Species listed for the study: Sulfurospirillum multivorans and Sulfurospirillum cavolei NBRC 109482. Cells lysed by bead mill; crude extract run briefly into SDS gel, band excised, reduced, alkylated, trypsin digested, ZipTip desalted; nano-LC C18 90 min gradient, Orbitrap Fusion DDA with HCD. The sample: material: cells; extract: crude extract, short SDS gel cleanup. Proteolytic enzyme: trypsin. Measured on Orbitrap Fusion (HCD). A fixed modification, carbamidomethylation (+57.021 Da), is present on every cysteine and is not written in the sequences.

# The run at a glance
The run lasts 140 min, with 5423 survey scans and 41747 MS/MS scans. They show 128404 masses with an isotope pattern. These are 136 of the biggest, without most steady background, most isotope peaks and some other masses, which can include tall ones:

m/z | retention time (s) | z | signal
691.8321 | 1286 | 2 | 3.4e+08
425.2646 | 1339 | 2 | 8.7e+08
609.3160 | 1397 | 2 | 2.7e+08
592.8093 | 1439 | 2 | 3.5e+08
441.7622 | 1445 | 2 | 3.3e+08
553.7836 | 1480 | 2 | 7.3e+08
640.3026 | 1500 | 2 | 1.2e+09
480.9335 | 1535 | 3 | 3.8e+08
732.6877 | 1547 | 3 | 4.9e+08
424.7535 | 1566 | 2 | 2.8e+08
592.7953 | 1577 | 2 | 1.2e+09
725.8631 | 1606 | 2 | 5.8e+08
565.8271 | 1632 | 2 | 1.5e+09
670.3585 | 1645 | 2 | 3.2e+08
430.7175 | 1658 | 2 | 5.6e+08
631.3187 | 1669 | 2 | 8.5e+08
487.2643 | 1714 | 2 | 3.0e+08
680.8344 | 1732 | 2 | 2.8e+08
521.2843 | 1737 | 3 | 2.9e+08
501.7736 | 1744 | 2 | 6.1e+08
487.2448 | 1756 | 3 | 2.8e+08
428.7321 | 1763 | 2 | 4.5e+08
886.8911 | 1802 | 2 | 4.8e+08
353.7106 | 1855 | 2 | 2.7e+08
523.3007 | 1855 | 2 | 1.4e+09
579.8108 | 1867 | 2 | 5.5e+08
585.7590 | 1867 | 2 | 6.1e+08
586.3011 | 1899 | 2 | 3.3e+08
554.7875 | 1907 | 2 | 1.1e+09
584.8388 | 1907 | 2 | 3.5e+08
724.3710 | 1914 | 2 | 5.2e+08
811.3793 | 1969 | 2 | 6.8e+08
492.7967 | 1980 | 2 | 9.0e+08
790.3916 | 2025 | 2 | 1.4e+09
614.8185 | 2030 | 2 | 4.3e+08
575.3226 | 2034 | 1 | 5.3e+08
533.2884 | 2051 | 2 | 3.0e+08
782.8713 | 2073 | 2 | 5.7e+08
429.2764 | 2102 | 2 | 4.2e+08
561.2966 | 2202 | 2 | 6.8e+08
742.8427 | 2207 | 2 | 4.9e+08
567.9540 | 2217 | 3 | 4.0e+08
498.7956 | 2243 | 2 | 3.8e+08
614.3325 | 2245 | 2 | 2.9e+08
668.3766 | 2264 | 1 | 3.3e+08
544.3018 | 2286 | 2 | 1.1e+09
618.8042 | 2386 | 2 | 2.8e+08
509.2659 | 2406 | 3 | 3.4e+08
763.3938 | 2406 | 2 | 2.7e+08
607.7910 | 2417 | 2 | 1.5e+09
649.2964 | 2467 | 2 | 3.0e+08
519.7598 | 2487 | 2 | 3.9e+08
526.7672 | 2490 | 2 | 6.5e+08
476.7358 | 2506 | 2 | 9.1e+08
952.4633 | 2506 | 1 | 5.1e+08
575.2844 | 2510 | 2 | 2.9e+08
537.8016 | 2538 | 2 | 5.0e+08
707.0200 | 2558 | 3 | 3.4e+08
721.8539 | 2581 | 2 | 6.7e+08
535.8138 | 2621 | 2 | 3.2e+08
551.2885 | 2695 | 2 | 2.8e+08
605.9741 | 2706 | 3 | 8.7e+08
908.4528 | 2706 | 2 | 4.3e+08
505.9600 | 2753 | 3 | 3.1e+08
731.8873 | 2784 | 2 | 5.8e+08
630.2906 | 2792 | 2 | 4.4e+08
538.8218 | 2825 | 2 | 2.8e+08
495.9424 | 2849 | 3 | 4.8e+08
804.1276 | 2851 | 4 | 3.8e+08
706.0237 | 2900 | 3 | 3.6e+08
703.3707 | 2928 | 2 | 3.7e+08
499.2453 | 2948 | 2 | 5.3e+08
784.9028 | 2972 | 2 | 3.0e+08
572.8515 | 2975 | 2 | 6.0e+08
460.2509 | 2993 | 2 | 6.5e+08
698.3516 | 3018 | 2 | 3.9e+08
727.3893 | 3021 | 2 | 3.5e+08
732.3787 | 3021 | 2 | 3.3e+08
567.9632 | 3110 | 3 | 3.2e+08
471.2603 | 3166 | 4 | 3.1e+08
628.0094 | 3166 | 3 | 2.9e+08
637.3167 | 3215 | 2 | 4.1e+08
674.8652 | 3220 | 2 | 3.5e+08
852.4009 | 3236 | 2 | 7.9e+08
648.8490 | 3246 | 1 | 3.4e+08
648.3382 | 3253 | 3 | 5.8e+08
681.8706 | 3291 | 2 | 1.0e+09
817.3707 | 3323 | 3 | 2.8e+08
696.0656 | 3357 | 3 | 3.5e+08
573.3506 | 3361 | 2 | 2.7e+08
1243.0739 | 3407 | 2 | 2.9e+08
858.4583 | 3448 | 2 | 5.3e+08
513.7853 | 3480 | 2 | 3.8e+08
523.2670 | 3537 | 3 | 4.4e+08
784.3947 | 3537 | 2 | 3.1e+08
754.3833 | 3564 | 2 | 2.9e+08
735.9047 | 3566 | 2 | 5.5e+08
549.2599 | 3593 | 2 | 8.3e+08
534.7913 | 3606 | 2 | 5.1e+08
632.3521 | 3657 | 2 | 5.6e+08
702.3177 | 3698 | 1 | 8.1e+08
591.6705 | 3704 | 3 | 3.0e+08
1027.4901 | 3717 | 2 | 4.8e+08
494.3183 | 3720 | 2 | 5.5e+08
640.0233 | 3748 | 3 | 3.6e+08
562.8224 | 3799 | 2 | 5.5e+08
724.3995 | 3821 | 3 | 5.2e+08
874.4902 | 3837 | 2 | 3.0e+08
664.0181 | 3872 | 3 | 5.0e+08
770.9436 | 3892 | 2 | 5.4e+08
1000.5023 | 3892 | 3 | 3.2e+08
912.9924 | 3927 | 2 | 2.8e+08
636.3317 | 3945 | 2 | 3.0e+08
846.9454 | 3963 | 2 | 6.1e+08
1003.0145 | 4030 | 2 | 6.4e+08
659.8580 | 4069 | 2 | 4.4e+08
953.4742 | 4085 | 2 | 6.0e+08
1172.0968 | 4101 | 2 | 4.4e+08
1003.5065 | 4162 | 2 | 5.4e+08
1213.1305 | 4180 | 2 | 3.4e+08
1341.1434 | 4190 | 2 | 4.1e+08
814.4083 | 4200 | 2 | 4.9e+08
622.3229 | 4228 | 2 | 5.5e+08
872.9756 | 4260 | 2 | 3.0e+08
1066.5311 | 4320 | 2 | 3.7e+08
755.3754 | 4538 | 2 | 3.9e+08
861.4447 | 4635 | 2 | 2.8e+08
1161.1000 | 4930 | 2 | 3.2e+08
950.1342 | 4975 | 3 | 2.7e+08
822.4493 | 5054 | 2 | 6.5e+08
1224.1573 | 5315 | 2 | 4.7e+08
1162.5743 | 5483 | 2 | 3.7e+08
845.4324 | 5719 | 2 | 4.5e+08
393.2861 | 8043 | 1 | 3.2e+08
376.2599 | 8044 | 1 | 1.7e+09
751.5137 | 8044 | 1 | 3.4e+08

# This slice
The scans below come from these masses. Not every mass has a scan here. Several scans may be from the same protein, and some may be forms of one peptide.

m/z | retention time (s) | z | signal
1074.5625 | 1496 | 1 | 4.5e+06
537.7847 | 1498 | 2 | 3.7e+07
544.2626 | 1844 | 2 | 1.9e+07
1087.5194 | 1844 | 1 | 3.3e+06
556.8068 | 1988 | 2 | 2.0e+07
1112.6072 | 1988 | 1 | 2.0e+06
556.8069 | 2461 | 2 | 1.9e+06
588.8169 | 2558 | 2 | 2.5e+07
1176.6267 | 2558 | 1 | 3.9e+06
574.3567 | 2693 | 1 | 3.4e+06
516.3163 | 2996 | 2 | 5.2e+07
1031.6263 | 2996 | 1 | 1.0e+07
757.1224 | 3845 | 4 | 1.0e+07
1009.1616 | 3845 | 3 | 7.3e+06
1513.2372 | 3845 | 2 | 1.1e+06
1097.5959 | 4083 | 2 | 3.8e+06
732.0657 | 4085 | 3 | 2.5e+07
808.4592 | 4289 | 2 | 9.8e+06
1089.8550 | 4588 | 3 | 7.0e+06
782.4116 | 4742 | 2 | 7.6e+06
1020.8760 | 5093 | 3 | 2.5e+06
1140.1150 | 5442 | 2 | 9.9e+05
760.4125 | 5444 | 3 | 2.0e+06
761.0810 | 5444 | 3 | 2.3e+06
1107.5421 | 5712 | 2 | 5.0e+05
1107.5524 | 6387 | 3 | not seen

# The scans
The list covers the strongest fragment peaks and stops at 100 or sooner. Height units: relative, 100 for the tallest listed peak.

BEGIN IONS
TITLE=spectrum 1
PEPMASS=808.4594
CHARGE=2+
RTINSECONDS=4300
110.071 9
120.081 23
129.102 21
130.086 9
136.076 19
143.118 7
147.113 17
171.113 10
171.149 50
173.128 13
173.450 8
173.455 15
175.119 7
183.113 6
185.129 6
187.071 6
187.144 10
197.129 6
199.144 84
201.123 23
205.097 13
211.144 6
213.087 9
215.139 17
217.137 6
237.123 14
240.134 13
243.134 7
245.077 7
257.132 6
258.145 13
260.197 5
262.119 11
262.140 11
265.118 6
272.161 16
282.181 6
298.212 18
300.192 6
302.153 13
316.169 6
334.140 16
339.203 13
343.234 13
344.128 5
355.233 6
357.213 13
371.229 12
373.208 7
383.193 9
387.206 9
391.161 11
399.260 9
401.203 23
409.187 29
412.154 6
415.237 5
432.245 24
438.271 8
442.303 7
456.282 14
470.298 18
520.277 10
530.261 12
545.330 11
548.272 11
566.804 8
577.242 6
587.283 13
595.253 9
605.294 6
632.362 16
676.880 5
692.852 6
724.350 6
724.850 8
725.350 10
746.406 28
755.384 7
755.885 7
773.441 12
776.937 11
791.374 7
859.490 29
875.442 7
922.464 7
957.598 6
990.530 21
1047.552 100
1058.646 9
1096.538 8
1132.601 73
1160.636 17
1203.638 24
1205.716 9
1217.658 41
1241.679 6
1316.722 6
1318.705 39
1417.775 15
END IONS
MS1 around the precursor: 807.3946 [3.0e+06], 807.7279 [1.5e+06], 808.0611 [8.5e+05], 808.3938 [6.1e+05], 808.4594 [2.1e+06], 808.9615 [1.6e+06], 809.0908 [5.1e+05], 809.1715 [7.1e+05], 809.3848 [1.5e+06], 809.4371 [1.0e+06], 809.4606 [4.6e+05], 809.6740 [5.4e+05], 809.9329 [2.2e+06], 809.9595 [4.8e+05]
Ranked matches:
1) VVVTGIGMINSLGLDK (prob. 99%)
Marked peaks:
- y1+, 147.113
- y2+, 262.140
- y4+, 432.245
- y5+, 545.330
- y6+, 632.362
- y7+, 746.406
- y8+, 859.490
- y9+, 990.530
- y10+, 1047.552
- y11+, 1160.636
- y12+, 1217.658
- y13+, 1318.705
- y14+, 1417.775
- b2+, 199.144
- b3+, 298.212
- b4+, 399.260
- b5+, 456.282
- y1-H2O+, 129.102
- y1-NH3+, 130.086
- y3-H2O+, 357.213
- b5-H2O+, 438.271
- a2+, 171.149
- int GI-CO, 143.118
- int GI, 171.113
- int VT-CO, 173.128
- int VT-H2O, 183.113
- int VT, 201.123
- int VTG-H2O, 240.134
- int VTG, 258.145
- int TGI, 272.161
- int VVT-H2O, 282.181
- int VVT, 300.192
- int IGM, 302.153
- int VTGI, 371.229
- int IGMI, 415.237

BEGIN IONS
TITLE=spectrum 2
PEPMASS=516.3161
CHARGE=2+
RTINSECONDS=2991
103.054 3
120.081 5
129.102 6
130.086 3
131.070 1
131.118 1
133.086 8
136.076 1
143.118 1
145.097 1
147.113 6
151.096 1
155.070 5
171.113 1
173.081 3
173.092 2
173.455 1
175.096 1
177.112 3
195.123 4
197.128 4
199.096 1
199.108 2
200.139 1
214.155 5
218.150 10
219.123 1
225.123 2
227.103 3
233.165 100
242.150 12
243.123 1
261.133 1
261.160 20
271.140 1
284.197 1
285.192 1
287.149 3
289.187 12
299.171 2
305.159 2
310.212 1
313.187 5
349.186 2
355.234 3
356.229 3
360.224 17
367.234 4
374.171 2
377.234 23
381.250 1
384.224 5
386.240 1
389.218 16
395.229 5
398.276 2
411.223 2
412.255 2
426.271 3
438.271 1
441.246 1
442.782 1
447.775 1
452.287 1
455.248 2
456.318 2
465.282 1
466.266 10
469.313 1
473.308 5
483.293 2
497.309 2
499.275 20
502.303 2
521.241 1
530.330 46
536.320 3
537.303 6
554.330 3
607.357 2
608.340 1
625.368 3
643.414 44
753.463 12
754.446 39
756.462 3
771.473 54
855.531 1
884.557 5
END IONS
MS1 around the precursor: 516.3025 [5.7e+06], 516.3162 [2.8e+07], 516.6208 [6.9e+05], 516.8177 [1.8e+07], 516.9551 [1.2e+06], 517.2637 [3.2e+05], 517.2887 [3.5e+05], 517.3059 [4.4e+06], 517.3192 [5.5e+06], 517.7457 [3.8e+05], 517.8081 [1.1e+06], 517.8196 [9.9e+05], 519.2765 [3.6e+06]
Ranked matches:
1) FIQLGLAAAK (prob. 99%)
Marked peaks:
- y1+, 147.113
- y2+, 218.150
- y3+, 289.187
- y4+, 360.224
- y5+, 473.308
- y6+, 530.330
- y7+, 643.414
- y8+, 771.473
- y8++, 386.240
- y9+, 884.557
- y9++, 442.782
- b2+, 261.160
- b3+, 389.218
- b4+, 502.303
- y1-H2O+, 129.102
- y1-NH3+, 130.086
- y2-H2O+, 200.139
- y8-NH3+, 754.446
- a2+, 233.165
- int LG-CO, 143.118
- int LG, 171.113
- int IQ-CO, 214.155
- int IQ, 242.150
- int LGL, 284.197
- int QLG, 299.171
- int GLAA, 313.187
- int IQL, 355.234
- int IQLG, 412.255
- imm(F), 120.081

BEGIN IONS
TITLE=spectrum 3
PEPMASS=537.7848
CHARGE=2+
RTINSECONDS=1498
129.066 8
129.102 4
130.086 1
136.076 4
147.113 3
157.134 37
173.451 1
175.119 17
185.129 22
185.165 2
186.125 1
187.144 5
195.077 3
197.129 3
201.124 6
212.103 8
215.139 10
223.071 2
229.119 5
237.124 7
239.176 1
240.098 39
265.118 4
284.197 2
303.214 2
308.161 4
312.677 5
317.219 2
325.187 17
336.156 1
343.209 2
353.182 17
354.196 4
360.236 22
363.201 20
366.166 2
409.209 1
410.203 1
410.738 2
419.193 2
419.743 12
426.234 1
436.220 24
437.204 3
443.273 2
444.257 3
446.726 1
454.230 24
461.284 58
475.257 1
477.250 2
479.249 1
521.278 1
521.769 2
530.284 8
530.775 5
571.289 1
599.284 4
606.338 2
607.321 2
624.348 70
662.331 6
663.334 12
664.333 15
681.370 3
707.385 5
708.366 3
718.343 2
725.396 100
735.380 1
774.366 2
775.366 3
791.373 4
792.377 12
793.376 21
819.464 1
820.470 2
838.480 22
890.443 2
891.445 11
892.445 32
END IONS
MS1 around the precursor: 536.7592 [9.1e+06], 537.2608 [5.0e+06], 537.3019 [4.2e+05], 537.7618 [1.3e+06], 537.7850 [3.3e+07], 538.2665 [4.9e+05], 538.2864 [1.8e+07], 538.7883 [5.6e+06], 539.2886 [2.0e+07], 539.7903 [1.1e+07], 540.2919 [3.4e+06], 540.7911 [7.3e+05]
Ranked matches:
1) AIVEGQCGIK (prob. 90%)
Marked peaks:
- y1+, 147.113
- y3+, 317.219
- y4+, 477.250
- y6+, 662.331
- y7+, 791.373
- y8+, 890.443
- b2+, 185.129
- b3+, 284.197
- y1-H2O+, 129.102
- y1-NH3+, 130.086
- a2+, 157.134

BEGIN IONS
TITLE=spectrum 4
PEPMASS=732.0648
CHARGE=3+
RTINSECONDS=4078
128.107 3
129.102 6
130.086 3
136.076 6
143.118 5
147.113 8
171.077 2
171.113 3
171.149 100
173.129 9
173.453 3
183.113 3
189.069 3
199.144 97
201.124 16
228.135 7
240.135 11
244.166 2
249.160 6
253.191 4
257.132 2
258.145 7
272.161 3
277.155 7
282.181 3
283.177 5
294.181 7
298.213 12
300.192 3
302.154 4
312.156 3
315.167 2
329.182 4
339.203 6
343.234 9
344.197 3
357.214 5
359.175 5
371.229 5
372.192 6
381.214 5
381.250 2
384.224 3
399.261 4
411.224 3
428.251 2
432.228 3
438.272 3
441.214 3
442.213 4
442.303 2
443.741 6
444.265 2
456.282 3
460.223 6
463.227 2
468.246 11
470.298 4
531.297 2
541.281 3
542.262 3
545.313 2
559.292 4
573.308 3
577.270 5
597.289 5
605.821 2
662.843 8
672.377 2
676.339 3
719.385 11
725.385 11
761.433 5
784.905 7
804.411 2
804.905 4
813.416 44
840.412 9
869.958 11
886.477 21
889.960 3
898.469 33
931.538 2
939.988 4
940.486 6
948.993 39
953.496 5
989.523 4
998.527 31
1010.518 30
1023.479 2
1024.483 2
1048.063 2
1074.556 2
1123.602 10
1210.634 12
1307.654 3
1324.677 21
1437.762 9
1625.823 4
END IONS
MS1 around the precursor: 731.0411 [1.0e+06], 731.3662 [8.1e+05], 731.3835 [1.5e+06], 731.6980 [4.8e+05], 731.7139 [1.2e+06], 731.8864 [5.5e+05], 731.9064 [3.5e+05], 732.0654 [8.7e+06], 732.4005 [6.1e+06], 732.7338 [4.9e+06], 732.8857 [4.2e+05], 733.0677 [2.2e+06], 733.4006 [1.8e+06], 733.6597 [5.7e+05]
Relative to scan 1, this peptide measures about 578.27 Da heavier. The peaks in common include scan 1's b2+, b3+, b4+, b5+ and y1+. Shifted by that mass: scan 1's y2+ to 840.412 (y7+ here), y4+ to 1010.518 (y9+ here), y5+ to 1123.602 (y10+ here), y6+ to 1210.634 (y11+ here), y7+ to 1324.677 (y12+ here).
Ranked matches:
1) VVVTGIGMINSLGLDKESSFK (prob. 99%)
Marked peaks:
- y1+, 147.113
- y2+, 294.181
- y3+, 381.214
- y4+, 468.246
- y5+, 597.289
- y6+, 725.385
- y7+, 840.412
- y8+, 953.496
- y9+, 1010.518
- y10+, 1123.602
- y11+, 1210.634
- y11++, 605.821
- y12+, 1324.677
- y12++, 662.843
- y13+, 1437.762
- y13++, 719.385
- y14++, 784.905
- y15+, 1625.823
- y15++, 813.416
- y16++, 869.958
- y17++, 898.469
- y18++, 948.993
- y19++, 998.527
- y20++, 1048.063
- b2+, 199.144
- b3+, 298.213
- b4+, 399.261
- b5+, 456.282
- y1-H2O+, 129.102
- y1-NH3+, 130.086
- y2-NH3+, 277.155
- y12-NH3+, 1307.654
- y15-H2O++, 804.411
- y15-NH3++, 804.905
- y17-NH3++, 889.960
- y18-H2O++, 939.988
- y18-NH3++, 940.486
- y19-H2O++, 989.523
- b4-H2O+, 381.250
- b5-H2O+, 438.272
- a2+, 171.149
- int GI-CO, 143.118
- int GI, 171.113
- int VT-CO, 173.129
- int VT-H2O, 183.113
- int GM, 189.069
- int VT, 201.124
- int IN, 228.135
- int KE-H2O, 240.135
- int KE, 258.145
- int TGI, 272.161
- int VVT-H2O, 282.181
- int VVT, 300.192
- int IGM, 302.154
- int INS, 315.167
- int TGIG, 329.182
- int LDK, 357.214
- int MIN, 359.175
- int VTGI, 371.229
- int INSL, 428.251

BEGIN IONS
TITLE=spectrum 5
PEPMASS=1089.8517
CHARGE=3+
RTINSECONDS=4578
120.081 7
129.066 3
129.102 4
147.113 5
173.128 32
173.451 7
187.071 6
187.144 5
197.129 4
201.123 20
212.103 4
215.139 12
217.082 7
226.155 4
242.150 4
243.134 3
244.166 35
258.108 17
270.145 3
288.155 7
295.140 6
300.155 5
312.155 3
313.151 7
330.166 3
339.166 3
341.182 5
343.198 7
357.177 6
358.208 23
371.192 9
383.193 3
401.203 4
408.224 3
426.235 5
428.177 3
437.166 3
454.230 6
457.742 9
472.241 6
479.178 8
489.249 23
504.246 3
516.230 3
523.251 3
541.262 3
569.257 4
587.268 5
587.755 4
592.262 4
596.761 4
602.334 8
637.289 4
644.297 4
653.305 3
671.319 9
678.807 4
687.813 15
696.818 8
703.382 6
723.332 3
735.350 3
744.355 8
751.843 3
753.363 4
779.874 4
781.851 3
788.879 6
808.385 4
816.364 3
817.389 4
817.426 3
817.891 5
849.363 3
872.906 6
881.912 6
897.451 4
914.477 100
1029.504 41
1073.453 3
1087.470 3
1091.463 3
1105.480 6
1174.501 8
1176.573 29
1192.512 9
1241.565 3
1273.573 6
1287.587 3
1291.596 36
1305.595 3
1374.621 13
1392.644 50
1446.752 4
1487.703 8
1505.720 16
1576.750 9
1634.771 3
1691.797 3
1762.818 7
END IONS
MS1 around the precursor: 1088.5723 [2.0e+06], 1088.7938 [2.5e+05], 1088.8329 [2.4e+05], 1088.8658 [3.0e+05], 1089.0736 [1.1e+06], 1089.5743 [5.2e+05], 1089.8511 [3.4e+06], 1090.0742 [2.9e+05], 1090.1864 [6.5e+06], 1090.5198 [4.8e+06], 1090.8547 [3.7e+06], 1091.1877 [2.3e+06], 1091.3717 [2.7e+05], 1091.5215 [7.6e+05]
Ranked matches:
1) SISSFDTTEHSVTIAGEITDFDPNTIMNPK (prob. 95%)
Marked peaks:
- y1+, 147.113
- y2+, 244.166
- y3+, 358.208
- y4+, 489.249
- y5+, 602.334
- y6+, 703.382
- y7+, 817.426
- y8+, 914.477
- y8++, 457.742
- y9+, 1029.504
- y10+, 1176.573
- y14+, 1634.771
- y14++, 817.891
- y15+, 1691.797
- b2+, 201.123
- b3+, 288.155
- b6+, 637.289
- b10+, 1105.480
- b11+, 1192.512
- b11++, 596.761
- b13++, 696.818
- b14+, 1505.720
- b14++, 753.363
- b15+, 1576.750
- b15++, 788.879
- b16++, 817.389
- b17+, 1762.818
- b17++, 881.912
- y1-H2O+, 129.102
- y2-H2O+, 226.155
- y3-NH3+, 341.182
- y8-NH3+, 897.451
- b3-H2O+, 270.145
- b4-H2O+, 357.177
- b5-H2O+, 504.246
- b10-H2O+, 1087.470
- b11-H2O+, 1174.501
- b11-H2O++, 587.755
- b12-H2O+, 1273.573
- b13-H2O+, 1374.621
- b13-H2O++, 687.813
- b14-H2O+, 1487.703
- b14-H2O++, 744.355
- b15-H2O++, 779.874
- b16-H2O++, 808.385
- b17-H2O++, 872.906
- a2+, 173.128
- int AG, 129.066
- int GE, 187.071
- int TI-CO, 187.144
- int TI-H2O, 197.129
- int PN, 212.103
- int TI, 215.139
- int DT, 217.082
- int IAG, 242.150
- int EI, 243.134
- int AGE, 258.108
- int PNT-H2O, 295.140
- int GEI, 300.155
- int ITD-H2O, 312.155
- int PNT, 313.151
- int ITD, 330.166
- int TIAG, 343.198
- int IAGE, 371.192
- int GEIT, 401.203
- int PNTI, 426.235
- int DPNT, 428.177
- int SSFD, 437.166
- int TDFD, 479.178
- int PNTIMN, 671.319
- imm(F), 120.081

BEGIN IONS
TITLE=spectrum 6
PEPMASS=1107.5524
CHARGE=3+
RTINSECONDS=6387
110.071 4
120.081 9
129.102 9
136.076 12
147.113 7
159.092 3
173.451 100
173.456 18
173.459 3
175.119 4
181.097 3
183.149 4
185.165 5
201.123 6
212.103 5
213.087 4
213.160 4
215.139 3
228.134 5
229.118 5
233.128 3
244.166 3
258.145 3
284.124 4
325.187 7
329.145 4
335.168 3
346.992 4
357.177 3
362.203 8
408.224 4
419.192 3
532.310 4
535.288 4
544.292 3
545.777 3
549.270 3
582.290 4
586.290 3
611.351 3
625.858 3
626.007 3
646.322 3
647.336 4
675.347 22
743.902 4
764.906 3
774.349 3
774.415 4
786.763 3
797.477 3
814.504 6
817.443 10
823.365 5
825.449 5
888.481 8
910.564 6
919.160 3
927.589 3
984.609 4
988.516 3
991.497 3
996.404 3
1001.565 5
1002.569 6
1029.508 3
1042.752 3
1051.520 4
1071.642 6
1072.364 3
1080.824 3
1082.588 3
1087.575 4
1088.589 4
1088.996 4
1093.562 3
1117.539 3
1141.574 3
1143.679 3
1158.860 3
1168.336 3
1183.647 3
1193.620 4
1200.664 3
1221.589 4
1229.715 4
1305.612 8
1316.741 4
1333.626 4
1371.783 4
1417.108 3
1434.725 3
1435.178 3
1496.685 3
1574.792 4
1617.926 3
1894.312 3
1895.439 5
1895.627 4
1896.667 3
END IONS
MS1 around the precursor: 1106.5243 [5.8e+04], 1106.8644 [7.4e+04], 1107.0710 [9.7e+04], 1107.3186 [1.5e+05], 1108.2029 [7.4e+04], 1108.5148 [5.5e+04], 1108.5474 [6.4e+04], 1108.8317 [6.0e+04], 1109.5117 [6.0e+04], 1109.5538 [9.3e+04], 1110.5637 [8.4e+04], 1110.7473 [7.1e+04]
Ranked matches:
1) EAMADAKFDAAYEAESFGVSSASGIGGLVVIEK as its M+1 isotope (prob. 60%)
Marked peaks:
- y1+, 147.113
- y8+, 814.504
- y9+, 927.589
- y10+, 984.609
- y11+, 1071.642
- y13+, 1229.715
- y14+, 1316.741
- y1-H2O+, 129.102
- y2-H2O+, 258.145
- y8-NH3+, 797.477
- y9-NH3+, 910.564
- imm(F), 120.081
- imm(Y), 136.076

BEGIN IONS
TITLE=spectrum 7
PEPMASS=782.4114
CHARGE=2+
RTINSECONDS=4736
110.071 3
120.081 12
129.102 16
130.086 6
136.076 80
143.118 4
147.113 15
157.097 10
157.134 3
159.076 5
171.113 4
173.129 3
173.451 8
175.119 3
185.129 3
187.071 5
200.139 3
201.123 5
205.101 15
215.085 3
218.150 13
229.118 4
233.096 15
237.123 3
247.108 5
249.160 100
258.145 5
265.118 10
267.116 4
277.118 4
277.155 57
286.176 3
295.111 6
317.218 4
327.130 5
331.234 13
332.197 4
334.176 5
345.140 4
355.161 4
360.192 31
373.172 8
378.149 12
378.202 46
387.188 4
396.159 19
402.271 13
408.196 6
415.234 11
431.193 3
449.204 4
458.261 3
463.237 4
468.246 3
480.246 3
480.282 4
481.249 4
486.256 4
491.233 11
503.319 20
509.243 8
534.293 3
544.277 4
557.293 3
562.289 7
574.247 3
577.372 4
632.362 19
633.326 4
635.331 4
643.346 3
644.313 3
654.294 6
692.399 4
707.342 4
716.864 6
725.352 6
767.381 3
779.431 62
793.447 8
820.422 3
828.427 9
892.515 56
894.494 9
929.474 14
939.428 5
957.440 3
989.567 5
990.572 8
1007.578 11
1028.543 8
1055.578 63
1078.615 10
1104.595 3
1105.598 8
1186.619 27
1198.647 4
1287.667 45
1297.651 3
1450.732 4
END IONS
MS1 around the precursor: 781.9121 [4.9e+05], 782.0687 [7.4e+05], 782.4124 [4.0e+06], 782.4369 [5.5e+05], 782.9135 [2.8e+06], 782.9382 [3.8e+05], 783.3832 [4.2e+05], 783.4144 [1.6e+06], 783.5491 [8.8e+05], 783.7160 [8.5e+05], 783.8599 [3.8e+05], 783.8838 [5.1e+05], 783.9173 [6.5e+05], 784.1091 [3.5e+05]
Ranked matches:
1) LYTMYLFETALAK (prob. 99%)
Marked peaks:
- y1+, 147.113
- y2+, 218.150
- y3+, 331.234
- y4+, 402.271
- y5+, 503.319
- y6+, 632.362
- y7+, 779.431
- y8+, 892.515
- y9+, 1055.578
- y10+, 1186.619
- y11+, 1287.667
- y12+, 1450.732
- b2+, 277.155
- b3+, 378.202
- b4+, 509.243
- y1-H2O+, 129.102
- y1-NH3+, 130.086
- y2-H2O+, 200.139
- y2-NH3+, 201.123
- y11-H2O++, 635.331
- y12-H2O++, 716.864
- b3-H2O+, 360.192
- b4-H2O+, 491.233
- b5-H2O+, 654.294
- b6-H2O+, 767.381
- a2+, 249.160
- a4+, 481.249
- int AL-CO, 157.134
- int AL, 185.129
- int TM-CO, 205.101
- int TM-H2O, 215.085
- int TM, 233.096
- int YT-CO, 237.123
- int YT-H2O, 247.108
- int YT, 265.118
- int MY-CO, 267.116
- int FE, 277.118
- int TAL, 286.176
- int MY, 295.111
- int YTM-H2O, 378.149
- int YTM, 396.159
- int MYL, 408.196
- int FETA, 449.204
- imm(F), 120.081
- imm(Y), 136.076

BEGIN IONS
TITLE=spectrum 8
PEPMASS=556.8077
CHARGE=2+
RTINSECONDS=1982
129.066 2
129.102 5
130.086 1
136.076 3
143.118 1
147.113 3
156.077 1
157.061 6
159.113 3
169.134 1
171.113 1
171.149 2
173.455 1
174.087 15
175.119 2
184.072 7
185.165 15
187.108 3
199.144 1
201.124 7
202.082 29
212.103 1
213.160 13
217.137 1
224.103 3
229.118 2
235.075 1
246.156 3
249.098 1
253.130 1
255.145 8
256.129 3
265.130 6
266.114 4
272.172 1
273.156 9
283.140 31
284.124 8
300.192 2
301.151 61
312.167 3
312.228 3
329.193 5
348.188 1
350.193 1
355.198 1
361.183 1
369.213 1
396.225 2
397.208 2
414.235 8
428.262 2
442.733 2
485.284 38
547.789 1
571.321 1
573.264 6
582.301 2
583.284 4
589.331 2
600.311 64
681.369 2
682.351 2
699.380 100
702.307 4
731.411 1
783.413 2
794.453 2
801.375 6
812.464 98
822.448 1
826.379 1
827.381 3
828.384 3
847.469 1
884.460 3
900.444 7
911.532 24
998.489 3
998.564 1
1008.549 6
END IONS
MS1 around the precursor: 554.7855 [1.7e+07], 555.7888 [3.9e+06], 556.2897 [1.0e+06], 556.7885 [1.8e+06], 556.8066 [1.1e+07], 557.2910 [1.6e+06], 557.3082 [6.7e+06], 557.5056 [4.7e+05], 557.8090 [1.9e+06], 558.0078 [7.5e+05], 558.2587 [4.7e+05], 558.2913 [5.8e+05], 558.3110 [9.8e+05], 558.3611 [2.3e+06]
Ranked matches:
1) NSVIVN[Deamidated]GVGPR (prob. 99%)
Marked peaks:
- y1+, 175.119
- y2+, 272.172
- y3+, 329.193
- y4+, 428.262
- y5+, 485.284
- y6+, 600.311
- y7+, 699.380
- y7++, 350.193
- y8+, 812.464
- y9+, 911.532
- y10+, 998.564
- b2+, 202.082
- b3+, 301.151
- b4+, 414.235
- y2-NH3+, 255.145
- y3-NH3+, 312.167
- y6-NH3+, 583.284
- y7-NH3+, 682.351
- b2-H2O+, 184.072
- b3-H2O+, 283.140
- b3-NH3+, 284.124
- b4-H2O+, 396.225
- b4-NH3+, 397.208
- a2+, 174.087
- a3+, 273.156
- int SV-CO, 159.113
- int VI-CO, 185.165
- int SV, 187.108
- int VI, 213.160
- int SVI, 300.192
- int VIV, 312.228

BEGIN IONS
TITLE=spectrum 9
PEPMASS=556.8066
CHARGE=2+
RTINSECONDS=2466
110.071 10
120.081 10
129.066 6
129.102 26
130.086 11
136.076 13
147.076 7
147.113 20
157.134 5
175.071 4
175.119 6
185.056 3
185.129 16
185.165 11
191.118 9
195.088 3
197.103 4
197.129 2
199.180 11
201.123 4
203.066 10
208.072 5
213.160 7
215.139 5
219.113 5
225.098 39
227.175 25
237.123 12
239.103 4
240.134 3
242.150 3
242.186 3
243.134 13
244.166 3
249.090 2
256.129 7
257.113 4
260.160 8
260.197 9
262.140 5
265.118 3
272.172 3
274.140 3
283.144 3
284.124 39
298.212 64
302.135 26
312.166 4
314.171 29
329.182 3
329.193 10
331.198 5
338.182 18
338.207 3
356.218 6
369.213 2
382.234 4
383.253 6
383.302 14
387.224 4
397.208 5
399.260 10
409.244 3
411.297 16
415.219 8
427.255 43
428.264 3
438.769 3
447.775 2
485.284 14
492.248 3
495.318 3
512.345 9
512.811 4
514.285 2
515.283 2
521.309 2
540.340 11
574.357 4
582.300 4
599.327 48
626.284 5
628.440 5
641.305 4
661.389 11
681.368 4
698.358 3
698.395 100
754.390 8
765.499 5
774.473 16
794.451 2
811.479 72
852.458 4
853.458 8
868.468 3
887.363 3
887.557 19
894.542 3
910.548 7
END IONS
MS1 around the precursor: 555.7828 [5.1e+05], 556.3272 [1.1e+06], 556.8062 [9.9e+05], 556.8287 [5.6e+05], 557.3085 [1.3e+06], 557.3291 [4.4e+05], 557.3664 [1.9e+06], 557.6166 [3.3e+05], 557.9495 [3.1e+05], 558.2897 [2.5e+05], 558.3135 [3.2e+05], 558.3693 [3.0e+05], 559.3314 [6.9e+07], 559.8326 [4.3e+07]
Same precursor as scan 8, but 8 min later. A modification may sit on another residue here, which would move the fragments between the two sites. Shared peaks include scan 8's y1+, y2+, y3+, y4+ and y5+.
Ranked matches:
1) N[Deamidated]SVIVNGVGPR (prob. 99%)
Marked peaks:
- y1+, 175.119
- y2+, 272.172
- y3+, 329.193
- y4+, 428.264
- y5+, 485.284
- y6+, 599.327
- y7+, 698.395
- y8+, 811.479
- y9+, 910.548
- b2+, 203.066
- b3+, 302.135
- b4+, 415.219
- b5+, 514.285
- y3-NH3+, 312.166
- y6-NH3+, 582.300
- y7-NH3+, 681.368
- y8-NH3+, 794.451
- b2-H2O+, 185.056
- b3-H2O+, 284.124
- b4-H2O+, 397.208
- a2+, 175.071
- a3+, 274.140
- a4+, 387.224
- int SVIV, 399.260

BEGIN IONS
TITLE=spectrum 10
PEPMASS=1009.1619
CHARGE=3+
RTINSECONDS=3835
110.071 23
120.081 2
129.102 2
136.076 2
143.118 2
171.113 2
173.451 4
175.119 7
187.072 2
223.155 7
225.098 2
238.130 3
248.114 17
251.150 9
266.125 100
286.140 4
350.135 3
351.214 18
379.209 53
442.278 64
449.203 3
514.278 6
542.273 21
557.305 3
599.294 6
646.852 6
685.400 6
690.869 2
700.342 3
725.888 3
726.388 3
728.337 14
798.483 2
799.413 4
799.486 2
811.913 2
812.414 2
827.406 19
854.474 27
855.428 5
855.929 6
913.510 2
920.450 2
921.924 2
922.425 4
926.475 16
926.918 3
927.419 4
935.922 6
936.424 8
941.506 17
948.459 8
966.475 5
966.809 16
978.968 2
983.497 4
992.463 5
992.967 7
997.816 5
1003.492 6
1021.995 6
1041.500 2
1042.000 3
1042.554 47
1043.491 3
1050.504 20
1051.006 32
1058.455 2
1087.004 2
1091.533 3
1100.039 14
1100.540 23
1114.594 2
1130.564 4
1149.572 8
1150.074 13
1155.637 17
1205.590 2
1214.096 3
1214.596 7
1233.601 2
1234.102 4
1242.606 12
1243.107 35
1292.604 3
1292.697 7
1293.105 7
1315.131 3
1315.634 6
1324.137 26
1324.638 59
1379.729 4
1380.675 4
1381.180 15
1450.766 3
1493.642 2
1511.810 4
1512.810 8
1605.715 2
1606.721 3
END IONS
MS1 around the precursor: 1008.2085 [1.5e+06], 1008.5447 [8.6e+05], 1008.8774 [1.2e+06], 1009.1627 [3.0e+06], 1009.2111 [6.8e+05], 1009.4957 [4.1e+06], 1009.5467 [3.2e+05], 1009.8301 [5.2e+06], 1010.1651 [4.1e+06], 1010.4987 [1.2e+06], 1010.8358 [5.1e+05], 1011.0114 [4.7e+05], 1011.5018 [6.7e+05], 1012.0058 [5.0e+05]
Ranked matches:
1) GAHIYGEVVGFGESGDASHITSPSLDGPLR (prob. 99%)
Marked peaks:
- y1+, 175.119
- y4+, 442.278
- y5+, 557.305
- y8+, 854.474
- y9+, 941.506
- y10+, 1042.554
- y11+, 1155.637
- y12+, 1292.697
- y12++, 646.852
- y13+, 1379.729
- y14+, 1450.766
- y14++, 725.888
- y16++, 811.913
- y17++, 855.428
- y19++, 948.459
- y20++, 1021.995
- y21++, 1050.504
- y22++, 1100.039
- y23++, 1149.572
- y24++, 1214.096
- y25++, 1242.606
- y26++, 1324.137
- y27++, 1380.675
- y28+++, 966.475
- b3+, 266.125
- b4+, 379.209
- b5+, 542.273
- b6+, 599.294
- b7+, 728.337
- b8+, 827.406
- b9+, 926.475
- b10+, 983.497
- b11+, 1130.564
- b19++, 935.922
- b20++, 992.463
- b26++, 1292.604
- y21-H2O++, 1041.500
- y21-NH3++, 1042.000
- y22-NH3++, 1091.533
- y24-NH3++, 1205.590
- y25-H2O++, 1233.601
- y25-NH3++, 1234.102
- y26-H2O++, 1315.131
- y26-NH3++, 1315.634
- b3-H2O+, 248.114
- b19-H2O++, 926.918
- a3+, 238.130
- a4+, 351.214
- a5+, 514.278
- a7+, 700.342
- a8+, 799.413
- parent-NH3+++, 1003.492
- int GE, 187.072
- int HI-CO, 223.155
- int SH, 225.098
- int HI, 251.150
- int GEV, 286.140
- int YGE, 350.135
- int YGEV, 449.203
- imm(H), 110.071
- imm(F), 120.081
- imm(Y), 136.076
- y14++ isotope, 726.388
- y16++ isotope, 812.414
- y17++ isotope, 855.929
- b19-H2O++ isotope, 927.419
- b19++ isotope, 936.424
- y28+++ isotope, 966.809
- b20++ isotope, 992.967
- y21++ isotope, 1051.006
- y22++ isotope, 1100.540
- y23++ isotope, 1150.074
- y24++ isotope, 1214.596
- y25++ isotope, 1243.107
- b26++ isotope, 1293.105
- y26++ isotope, 1324.638

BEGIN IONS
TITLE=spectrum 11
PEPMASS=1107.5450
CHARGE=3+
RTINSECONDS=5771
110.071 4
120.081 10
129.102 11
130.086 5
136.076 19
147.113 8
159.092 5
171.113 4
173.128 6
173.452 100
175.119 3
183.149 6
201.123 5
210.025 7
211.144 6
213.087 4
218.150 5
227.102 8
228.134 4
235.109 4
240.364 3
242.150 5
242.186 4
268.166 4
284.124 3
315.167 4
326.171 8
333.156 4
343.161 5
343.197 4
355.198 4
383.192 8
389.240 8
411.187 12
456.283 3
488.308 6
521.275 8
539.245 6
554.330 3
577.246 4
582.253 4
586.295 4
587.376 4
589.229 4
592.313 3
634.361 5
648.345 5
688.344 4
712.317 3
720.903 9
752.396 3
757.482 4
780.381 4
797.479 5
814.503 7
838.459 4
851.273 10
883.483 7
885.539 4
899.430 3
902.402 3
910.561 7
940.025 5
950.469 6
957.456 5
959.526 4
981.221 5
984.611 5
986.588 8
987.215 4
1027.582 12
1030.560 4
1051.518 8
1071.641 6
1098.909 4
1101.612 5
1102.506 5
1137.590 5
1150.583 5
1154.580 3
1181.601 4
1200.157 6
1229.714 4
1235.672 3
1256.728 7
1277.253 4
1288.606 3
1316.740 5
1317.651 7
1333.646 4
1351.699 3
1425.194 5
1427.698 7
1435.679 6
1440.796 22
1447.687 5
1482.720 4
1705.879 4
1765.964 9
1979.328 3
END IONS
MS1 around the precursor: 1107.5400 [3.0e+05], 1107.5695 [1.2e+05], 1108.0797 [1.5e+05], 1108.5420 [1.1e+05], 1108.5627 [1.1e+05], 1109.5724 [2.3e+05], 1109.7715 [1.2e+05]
Ranked matches:
1) EAMADAKFDAAYEAESFGVSSASGIGGLVVIEK as its M+1 isotope (prob. 90%)
Marked peaks:
- y1+, 147.113
- y3+, 389.240
- y4+, 488.308
- y5+, 587.376
- y7+, 757.482
- y8+, 814.503
- y10+, 984.611
- y11+, 1071.641
- y13+, 1229.714
- y14+, 1316.740
- b6+, 589.229
- y1-H2O+, 129.102
- y1-NH3+, 130.086
- y8-NH3+, 797.479
- y9-NH3+, 910.561
- imm(F), 120.081
- imm(Y), 136.076

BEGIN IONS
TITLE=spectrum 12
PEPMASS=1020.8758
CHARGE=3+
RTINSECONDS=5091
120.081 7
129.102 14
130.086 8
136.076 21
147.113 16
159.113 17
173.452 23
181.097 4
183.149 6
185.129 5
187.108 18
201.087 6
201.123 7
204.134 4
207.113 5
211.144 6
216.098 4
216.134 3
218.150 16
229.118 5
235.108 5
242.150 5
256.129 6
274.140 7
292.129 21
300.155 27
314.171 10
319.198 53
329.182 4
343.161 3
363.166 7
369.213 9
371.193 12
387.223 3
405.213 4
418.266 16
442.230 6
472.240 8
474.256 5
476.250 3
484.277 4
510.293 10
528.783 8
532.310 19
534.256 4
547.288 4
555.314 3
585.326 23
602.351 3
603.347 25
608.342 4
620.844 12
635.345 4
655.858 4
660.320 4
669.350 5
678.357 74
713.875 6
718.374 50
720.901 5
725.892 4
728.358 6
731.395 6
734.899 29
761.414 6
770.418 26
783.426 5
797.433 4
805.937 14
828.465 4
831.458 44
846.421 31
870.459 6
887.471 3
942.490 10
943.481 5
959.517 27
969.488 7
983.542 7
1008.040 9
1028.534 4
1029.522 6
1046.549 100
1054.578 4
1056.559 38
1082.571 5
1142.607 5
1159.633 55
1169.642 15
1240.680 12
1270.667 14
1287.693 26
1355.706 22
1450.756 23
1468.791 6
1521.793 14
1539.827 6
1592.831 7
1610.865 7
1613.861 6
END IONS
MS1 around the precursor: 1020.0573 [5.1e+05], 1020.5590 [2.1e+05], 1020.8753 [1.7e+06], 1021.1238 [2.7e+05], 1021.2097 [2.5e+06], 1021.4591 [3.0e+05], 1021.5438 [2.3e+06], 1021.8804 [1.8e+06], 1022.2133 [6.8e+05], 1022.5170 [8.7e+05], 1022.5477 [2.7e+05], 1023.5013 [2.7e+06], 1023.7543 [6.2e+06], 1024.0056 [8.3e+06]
Ranked matches:
1) SVSLSKEDPILADLAAYQLSQLDANVTAK (prob. 99%)
Marked peaks:
- y1+, 147.113
- y2+, 218.150
- y3+, 319.198
- y4+, 418.266
- y5+, 532.310
- y6+, 603.347
- y7+, 718.374
- y8+, 831.458
- y9+, 959.517
- y10+, 1046.549
- y11+, 1159.633
- y12+, 1287.693
- y13+, 1450.756
- y14+, 1521.793
- y15+, 1592.831
- b2+, 187.108
- b3+, 274.140
- b4+, 387.223
- b5+, 474.256
- b6+, 602.351
- b7+, 731.395
- b8+, 846.421
- b9+, 943.481
- b9++, 472.240
- b10+, 1056.559
- b10++, 528.783
- b11+, 1169.642
- b11++, 585.326
- b12+, 1240.680
- b12++, 620.844
- b13+, 1355.706
- b13++, 678.357
- b14+, 1468.791
- b14++, 734.899
- b15+, 1539.827
- b15++, 770.418
- b16+, 1610.865
- b16++, 805.937
- b17++, 887.471
- b19++, 1008.040
- y1-H2O+, 129.102
- y1-NH3+, 130.086
- y2-NH3+, 201.123
- y9-NH3+, 942.490
- y10-H2O+, 1028.534
- y10-NH3+, 1029.522
- y11-NH3+, 1142.607
- y12-NH3+, 1270.667
- y12-H2O++, 635.345
- b3-H2O+, 256.129
- b4-H2O+, 369.213
- b13-H2O++, 669.350
- b15-H2O++, 761.414
- a2+, 159.113
- int PI-CO, 183.149
- int LA, 185.129
- int AY-CO, 207.113
- int PI, 211.144
- int SQ, 216.098
- int SK, 216.134
- int DL, 229.118
- int AY, 235.108
- int QL, 242.150
- int YQ, 292.129
- int LAD, 300.155
- int QLS, 329.182
- int AYQ, 363.166
- int ADLA, 371.193
- int YQL, 405.213
- int AYQL, 476.250
- int PILAD, 510.293
- imm(Y), 136.076

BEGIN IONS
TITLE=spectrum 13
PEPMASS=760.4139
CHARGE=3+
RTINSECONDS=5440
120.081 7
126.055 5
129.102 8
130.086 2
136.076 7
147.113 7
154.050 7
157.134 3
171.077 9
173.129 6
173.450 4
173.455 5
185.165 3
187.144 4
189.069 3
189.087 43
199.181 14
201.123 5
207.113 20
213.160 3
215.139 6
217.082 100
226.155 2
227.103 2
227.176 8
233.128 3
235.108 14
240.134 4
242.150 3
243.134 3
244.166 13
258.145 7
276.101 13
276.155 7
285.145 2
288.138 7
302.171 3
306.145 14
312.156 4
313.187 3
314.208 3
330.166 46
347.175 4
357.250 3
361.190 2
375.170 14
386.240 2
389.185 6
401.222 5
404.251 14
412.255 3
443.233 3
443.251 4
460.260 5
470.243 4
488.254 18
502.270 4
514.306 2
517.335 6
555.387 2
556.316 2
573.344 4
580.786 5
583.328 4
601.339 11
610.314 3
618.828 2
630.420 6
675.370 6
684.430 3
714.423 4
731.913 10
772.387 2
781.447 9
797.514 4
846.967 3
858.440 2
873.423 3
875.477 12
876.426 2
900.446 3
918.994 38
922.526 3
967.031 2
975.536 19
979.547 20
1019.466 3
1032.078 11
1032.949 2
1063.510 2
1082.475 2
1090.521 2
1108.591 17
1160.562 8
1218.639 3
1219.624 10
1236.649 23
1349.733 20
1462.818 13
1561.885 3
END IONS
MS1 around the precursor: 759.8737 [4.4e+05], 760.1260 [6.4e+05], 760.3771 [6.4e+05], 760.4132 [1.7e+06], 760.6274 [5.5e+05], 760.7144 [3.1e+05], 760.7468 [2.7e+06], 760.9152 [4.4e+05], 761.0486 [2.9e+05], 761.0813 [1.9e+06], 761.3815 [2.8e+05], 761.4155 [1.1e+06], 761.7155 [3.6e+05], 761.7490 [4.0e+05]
Ranked matches:
1) SELLSGMVLLQEGYELLKEK (prob. 99%)
Marked peaks:
- y1+, 147.113
- y2+, 276.155
- y3+, 404.251
- y4+, 517.335
- y5+, 630.420
- y7+, 922.526
- y8+, 979.547
- y9+, 1108.591
- y10+, 1236.649
- y10++, 618.828
- y11+, 1349.733
- y11++, 675.370
- y12+, 1462.818
- y12++, 731.913
- y13+, 1561.885
- y13++, 781.447
- y14++, 846.967
- y15++, 875.477
- y16++, 918.994
- y17++, 975.536
- y18++, 1032.078
- b2+, 217.082
- b3+, 330.166
- b4+, 443.251
- y1-H2O+, 129.102
- y1-NH3+, 130.086
- y2-H2O+, 258.145
- y3-H2O+, 386.240
- y10-H2O+, 1218.639
- y10-NH3+, 1219.624
- y10-NH3++, 610.314
- y17-NH3++, 967.031
- b3-H2O+, 312.156
- a2+, 189.087
- a3+, 302.171
- int LS-CO, 173.129
- int VL-CO, 185.165
- int GM, 189.069
- int LL-CO, 199.181
- int LS, 201.123
- int VL, 213.160
- int EL-CO, 215.139
- int LL, 227.176
- int LQ, 242.150
- int EL, 243.134
- int SGM, 276.101
- int GMV, 288.138
- int LLS, 314.208
- int SGMV, 375.170
- int LSGM, 389.185
- int GMVL, 401.222
- imm(Y), 136.076

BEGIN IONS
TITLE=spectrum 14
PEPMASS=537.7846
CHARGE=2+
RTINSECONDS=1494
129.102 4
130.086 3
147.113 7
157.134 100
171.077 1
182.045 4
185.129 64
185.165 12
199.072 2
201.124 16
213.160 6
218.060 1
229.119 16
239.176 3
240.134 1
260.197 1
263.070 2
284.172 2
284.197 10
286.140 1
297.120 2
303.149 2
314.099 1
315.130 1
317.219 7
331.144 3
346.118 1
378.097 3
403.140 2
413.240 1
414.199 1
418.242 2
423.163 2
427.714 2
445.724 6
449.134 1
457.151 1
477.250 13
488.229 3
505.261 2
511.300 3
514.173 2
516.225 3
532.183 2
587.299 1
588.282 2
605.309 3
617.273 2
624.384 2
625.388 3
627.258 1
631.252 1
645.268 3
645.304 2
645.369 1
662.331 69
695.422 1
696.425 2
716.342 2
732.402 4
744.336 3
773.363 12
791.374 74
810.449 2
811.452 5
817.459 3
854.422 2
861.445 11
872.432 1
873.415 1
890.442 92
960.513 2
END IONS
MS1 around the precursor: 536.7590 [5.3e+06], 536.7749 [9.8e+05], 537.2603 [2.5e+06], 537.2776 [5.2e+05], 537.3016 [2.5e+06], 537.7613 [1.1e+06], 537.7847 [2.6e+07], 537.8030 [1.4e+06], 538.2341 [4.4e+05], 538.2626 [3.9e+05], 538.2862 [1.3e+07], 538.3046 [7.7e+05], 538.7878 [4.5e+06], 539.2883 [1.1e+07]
Same precursor as scan 3 and at about the same time. The peaks in common include scan 3's b2+, b3+, y1+, y3+, y4+, y6+, y7+ and y8+.
Ranked matches:
1) AIVEGQCGIK (prob. 99%)
Marked peaks:
- y1+, 147.113
- y2+, 260.197
- y3+, 317.219
- y4+, 477.250
- y5+, 605.309
- y6+, 662.331
- y7+, 791.374
- y8+, 890.442
- y8++, 445.724
- b2+, 185.129
- b3+, 284.197
- b4+, 413.240
- y1-H2O+, 129.102
- y1-NH3+, 130.086
- y5-NH3+, 588.282
- y6-NH3+, 645.304
- y7-H2O+, 773.363
- y8-H2O+, 872.432
- y8-NH3+, 873.415
- a2+, 157.134
- int VE-CO, 201.124
- int CG, 218.060
- int VE, 229.119
- int VEG, 286.140
- int EGQ-H2O, 297.120
- int EGQ, 315.130
- int CGI, 331.144
- int GQC, 346.118
- int GQCG, 403.140
- int VEGQ, 414.199
Looks chimeric with: IVESNIATAR (2+), giving b2+ 213.160, y4+ 418.242, y6+ 645.369, y7+ 732.402, y8+ 861.445, y9+ 960.513

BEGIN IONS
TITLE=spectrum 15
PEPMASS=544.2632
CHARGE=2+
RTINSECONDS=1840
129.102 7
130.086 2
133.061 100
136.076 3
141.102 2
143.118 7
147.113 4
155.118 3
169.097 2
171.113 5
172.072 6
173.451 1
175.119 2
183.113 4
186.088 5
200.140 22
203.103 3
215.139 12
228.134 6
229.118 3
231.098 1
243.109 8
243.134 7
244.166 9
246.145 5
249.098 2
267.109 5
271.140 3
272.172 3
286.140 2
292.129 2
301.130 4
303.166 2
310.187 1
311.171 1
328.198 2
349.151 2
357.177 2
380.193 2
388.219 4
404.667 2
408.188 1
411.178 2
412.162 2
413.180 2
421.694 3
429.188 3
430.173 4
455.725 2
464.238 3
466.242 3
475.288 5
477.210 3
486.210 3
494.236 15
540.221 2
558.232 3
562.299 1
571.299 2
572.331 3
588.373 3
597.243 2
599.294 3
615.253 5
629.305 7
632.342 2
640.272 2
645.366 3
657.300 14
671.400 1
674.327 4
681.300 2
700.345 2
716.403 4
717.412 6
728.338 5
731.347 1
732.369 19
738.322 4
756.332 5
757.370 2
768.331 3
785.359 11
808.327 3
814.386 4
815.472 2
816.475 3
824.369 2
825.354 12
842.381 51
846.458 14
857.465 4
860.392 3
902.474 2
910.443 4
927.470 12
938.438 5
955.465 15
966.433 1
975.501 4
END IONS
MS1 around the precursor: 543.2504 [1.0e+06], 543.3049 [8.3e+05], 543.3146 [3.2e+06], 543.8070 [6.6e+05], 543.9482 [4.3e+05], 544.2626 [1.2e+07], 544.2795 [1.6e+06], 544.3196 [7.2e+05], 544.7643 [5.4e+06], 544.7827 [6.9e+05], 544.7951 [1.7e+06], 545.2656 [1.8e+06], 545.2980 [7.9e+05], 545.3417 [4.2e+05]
Ranked matches:
1) NLEHYQGLN (prob. 99%)
Marked peaks:
- y1+, 133.061
- y2+, 246.145
- y3+, 303.166
- y6+, 731.347
- y7+, 860.392
- b2+, 228.134
- b3+, 357.177
- b4+, 494.236
- b5+, 657.300
- b6+, 785.359
- b7+, 842.381
- b7++, 421.694
- b8+, 955.465
- y2-NH3+, 229.118
- y3-NH3+, 286.140
- b4-NH3+, 477.210
- b5-NH3+, 640.272
- b6-NH3+, 768.331
- b7-H2O+, 824.369
- b7-NH3+, 825.354
- b7-NH3++, 413.180
- b8-NH3+, 938.438
- a2+, 200.140
- a4+, 466.242
- a5+, 629.305
- a7+, 814.386
- a8+, 927.470
- int GL-CO, 143.118
- int GL, 171.113
- int QG, 186.088
- int LE-CO, 215.139
- int LE, 243.134
- int EH-H2O, 249.098
- int EH, 267.109
- int YQ, 292.129
- int HY, 301.130
- int YQG, 349.151
- int LEH, 380.193
- int EHY-H2O, 412.162
- int HYQ, 429.188
- int EHY, 430.173
- int HYQG, 486.210
- int EHYQ, 558.232
- imm(Y), 136.076

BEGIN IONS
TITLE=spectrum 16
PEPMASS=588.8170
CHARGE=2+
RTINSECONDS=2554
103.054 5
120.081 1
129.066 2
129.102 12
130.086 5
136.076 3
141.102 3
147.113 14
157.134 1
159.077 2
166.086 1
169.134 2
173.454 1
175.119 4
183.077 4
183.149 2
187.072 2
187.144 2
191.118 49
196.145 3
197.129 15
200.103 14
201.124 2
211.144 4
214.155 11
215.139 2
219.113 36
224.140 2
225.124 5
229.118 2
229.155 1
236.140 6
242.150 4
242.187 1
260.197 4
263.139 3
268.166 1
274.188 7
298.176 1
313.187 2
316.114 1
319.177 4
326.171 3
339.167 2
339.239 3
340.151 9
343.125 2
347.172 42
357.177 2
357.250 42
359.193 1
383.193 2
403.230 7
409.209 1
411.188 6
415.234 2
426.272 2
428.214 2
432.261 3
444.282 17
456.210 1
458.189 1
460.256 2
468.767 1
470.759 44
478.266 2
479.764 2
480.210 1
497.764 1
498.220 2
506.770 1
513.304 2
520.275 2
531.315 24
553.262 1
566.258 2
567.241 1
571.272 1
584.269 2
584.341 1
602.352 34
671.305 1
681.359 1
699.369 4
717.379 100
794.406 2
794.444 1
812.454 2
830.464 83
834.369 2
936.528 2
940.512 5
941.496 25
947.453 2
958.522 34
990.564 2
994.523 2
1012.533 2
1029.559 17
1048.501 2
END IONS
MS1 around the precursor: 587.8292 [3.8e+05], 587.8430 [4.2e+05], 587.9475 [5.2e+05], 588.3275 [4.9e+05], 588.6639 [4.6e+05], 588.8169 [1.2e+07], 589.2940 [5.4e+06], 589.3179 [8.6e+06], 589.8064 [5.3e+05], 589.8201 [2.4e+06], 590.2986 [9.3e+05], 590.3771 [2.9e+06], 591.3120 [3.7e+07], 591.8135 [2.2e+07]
Ranked matches:
1) FAQIDASSPLK (prob. 99%)
Marked peaks:
- y1+, 147.113
- y2+, 260.197
- y3+, 357.250
- y4+, 444.282
- y5+, 531.315
- y6+, 602.352
- y7+, 717.379
- y7++, 359.193
- y8+, 830.464
- y9+, 958.522
- y9++, 479.764
- y10+, 1029.559
- b2+, 219.113
- b3+, 347.172
- b4+, 460.256
- y1-H2O+, 129.102
- y1-NH3+, 130.086
- y2-H2O+, 242.187
- y3-H2O+, 339.239
- y4-H2O+, 426.272
- y5-H2O+, 513.304
- y6-H2O+, 584.341
- y7-H2O+, 699.369
- y8-H2O+, 812.454
- y9-H2O+, 940.512
- y9-NH3+, 941.496
- y9-H2O++, 470.759
- y10-NH3+, 1012.533
- y10-NH3++, 506.770
- a2+, 191.118
- a3+, 319.177
- a4+, 432.261
- int AS, 159.077
- int PL-CO, 183.149
- int DA, 187.072
- int AQ, 200.103
- int ID-CO, 201.124
- int PL, 211.144
- int QI-CO, 214.155
- int ID, 229.118
- int QI, 242.150
- int SPL, 298.176
- int AQI, 313.187
- int QID, 357.177
- int AQID, 428.214
- imm(F), 120.081

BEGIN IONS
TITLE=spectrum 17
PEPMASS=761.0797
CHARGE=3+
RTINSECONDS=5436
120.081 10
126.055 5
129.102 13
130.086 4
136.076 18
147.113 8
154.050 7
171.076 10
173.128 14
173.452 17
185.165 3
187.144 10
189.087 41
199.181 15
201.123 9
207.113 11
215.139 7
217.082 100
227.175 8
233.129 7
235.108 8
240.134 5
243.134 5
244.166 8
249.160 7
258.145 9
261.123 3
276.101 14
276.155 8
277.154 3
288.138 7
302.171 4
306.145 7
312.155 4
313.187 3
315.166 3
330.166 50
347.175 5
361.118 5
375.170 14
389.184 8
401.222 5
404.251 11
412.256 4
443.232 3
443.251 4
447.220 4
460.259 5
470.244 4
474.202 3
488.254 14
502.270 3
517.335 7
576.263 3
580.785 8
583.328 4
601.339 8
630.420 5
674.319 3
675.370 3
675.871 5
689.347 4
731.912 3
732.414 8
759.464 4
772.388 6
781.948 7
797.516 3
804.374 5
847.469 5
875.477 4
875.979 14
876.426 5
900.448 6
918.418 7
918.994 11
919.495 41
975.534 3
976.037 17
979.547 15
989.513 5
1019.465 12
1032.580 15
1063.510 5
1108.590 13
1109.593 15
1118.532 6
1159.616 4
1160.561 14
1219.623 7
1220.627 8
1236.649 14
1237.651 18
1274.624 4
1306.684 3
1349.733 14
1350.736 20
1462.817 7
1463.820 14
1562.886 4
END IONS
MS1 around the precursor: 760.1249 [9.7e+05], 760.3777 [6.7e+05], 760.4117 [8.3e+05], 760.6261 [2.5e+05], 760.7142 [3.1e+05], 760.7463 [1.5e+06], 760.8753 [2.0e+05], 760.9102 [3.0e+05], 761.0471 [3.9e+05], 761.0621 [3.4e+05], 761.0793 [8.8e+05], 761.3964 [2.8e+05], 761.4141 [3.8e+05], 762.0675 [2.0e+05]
Ranked matches:
1) SELLSGMVLLQEGYELLKEK as its M+2 isotope (prob. 99%)
Marked peaks:
- y1+, 147.113
- y2+, 276.155
- y3+, 404.251
- y4+, 517.335
- y5+, 630.420
- y6+, 759.464
- y8+, 979.547
- y9+, 1108.590
- y10+, 1236.649
- y11+, 1349.733
- y11++, 675.370
- y12+, 1462.817
- y12++, 731.912
- y15++, 875.477
- y16++, 918.994
- y17++, 975.534
- b2+, 217.082
- b3+, 330.166
- b4+, 443.251
- y1-H2O+, 129.102
- y1-NH3+, 130.086
- y2-H2O+, 258.145
- y10-NH3+, 1219.623
- b3-H2O+, 312.155
- a2+, 189.087
- a3+, 302.171
- int SGM, 276.101
- int GMV, 288.138
- int SGMV, 375.170
- int LSGM, 389.184
- int GMVL, 401.222
- imm(Y), 136.076
- y11++ isotope, 675.871
- y12++ isotope, 732.414
- y15++ isotope, 875.979
- y16++ isotope, 919.495
- y17++ isotope, 976.037
- y9+ isotope, 1109.593
- y10-NH3+ isotope, 1220.627
- y10+ isotope, 1237.651
- y11+ isotope, 1350.736
- y12+ isotope, 1463.820

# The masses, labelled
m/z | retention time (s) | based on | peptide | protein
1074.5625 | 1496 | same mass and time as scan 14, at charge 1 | AIVEGQCGIK | 3-oxoacyl-[acyl-carrier-protein] synthase 2 (A0AA86AN82)
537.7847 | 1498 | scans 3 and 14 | AIVEGQCGIK | 3-oxoacyl-[acyl-carrier-protein] synthase 2 (A0AA86AN82)
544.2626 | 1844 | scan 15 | NLEHYQGLN | Tetratricopeptide repeat-like domain-containing protein (A0AA86AKB2)
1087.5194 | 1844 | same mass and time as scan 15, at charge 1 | NLEHYQGLN | Tetratricopeptide repeat-like domain-containing protein (A0AA86AKB2)
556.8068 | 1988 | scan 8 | NSVIVN[Deamidated]GVGPR | 3-oxoacyl-[acyl-carrier-protein] synthase 2 (A0AA86AN82)
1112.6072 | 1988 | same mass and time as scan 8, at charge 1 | NSVIVN[Deamidated]GVGPR | 3-oxoacyl-[acyl-carrier-protein] synthase 2 (A0AA86AN82)
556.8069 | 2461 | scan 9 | N[Deamidated]SVIVNGVGPR | 3-oxoacyl-[acyl-carrier-protein] synthase 2 (A0AA86AN82)
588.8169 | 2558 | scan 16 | FAQIDASSPLK | Tetratricopeptide repeat-like domain-containing protein (A0AA86AKB2)
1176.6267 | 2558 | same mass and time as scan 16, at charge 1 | FAQIDASSPLK | Tetratricopeptide repeat-like domain-containing protein (A0AA86AKB2)
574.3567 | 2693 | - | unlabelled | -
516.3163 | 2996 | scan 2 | FIQLGLAAAK | 3-oxoacyl-[acyl-carrier-protein] synthase 2 (A0AA86AN82)
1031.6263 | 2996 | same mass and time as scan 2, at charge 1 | FIQLGLAAAK | 3-oxoacyl-[acyl-carrier-protein] synthase 2 (A0AA86AN82)
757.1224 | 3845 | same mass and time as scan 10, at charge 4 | GAHIYGEVVGFGESGDASHITSPSLDGPLR | 3-oxoacyl-[acyl-carrier-protein] synthase 2 (A0AA86AN82)
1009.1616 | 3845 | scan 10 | GAHIYGEVVGFGESGDASHITSPSLDGPLR | 3-oxoacyl-[acyl-carrier-protein] synthase 2 (A0AA86AN82)
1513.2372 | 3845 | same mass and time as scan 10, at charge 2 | GAHIYGEVVGFGESGDASHITSPSLDGPLR | 3-oxoacyl-[acyl-carrier-protein] synthase 2 (A0AA86AN82)
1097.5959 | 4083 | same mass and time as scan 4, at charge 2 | VVVTGIGMINSLGLDKESSFK | 3-oxoacyl-[acyl-carrier-protein] synthase 2 (A0AA86AN82)
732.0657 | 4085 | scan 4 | VVVTGIGMINSLGLDKESSFK | 3-oxoacyl-[acyl-carrier-protein] synthase 2 (A0AA86AN82)
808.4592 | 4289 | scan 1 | VVVTGIGMINSLGLDK | 3-oxoacyl-[acyl-carrier-protein] synthase 2 (A0AA86AN82)
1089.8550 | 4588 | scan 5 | SISSFDTTEHSVTIAGEITDFDPNTIMNPK | 3-oxoacyl-[acyl-carrier-protein] synthase 2 (A0AA86AN82)
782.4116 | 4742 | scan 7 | LYTMYLFETALAK | Tetratricopeptide repeat-like domain-containing protein (A0AA86AKB2)
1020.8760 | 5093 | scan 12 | SVSLSKEDPILADLAAYQLSQLDANVTAK | Tetratricopeptide repeat-like domain-containing protein (A0AA86AKB2)
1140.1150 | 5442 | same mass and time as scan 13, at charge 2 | SELLSGMVLLQEGYELLKEK | Tetratricopeptide repeat-like domain-containing protein (A0AA86AKB2)
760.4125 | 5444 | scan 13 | SELLSGMVLLQEGYELLKEK | Tetratricopeptide repeat-like domain-containing protein (A0AA86AKB2)
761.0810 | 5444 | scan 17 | SELLSGMVLLQEGYELLKEK as its M+2 isotope | Tetratricopeptide repeat-like domain-containing protein (A0AA86AKB2)
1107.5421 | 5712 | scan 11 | EAMADAKFDAAYEAESFGVSSASGIGGLVVIEK as its M+1 isotope | 3-oxoacyl-[acyl-carrier-protein] synthase 2 (A0AA86AN82)
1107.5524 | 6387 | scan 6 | EAMADAKFDAAYEAESFGVSSASGIGGLVVIEK as its M+1 isotope (uncertain) | 3-oxoacyl-[acyl-carrier-protein] synthase 2 (A0AA86AN82), if the peptide is right

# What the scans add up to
- Scans 1, 2, 3, 4, 5, 8, 9, 10, 11 and 14: 8 peptides of 3-oxoacyl-[acyl-carrier-protein] synthase 2 (SMUL_2526, A0AA86AN82). These scans cover residues 4-64, 72-125 and 248-277 of its 403 residues. Scan 6 may belong here too.
- Scans 7, 12, 13, 15, 16 and 17: 5 peptides of Tetratricopeptide repeat-like domain-containing protein (SMUL_0760, A0AA86AKB2). These scans cover residues 93-105, 113-161, 170-180 and 185-193 of its 193 residues.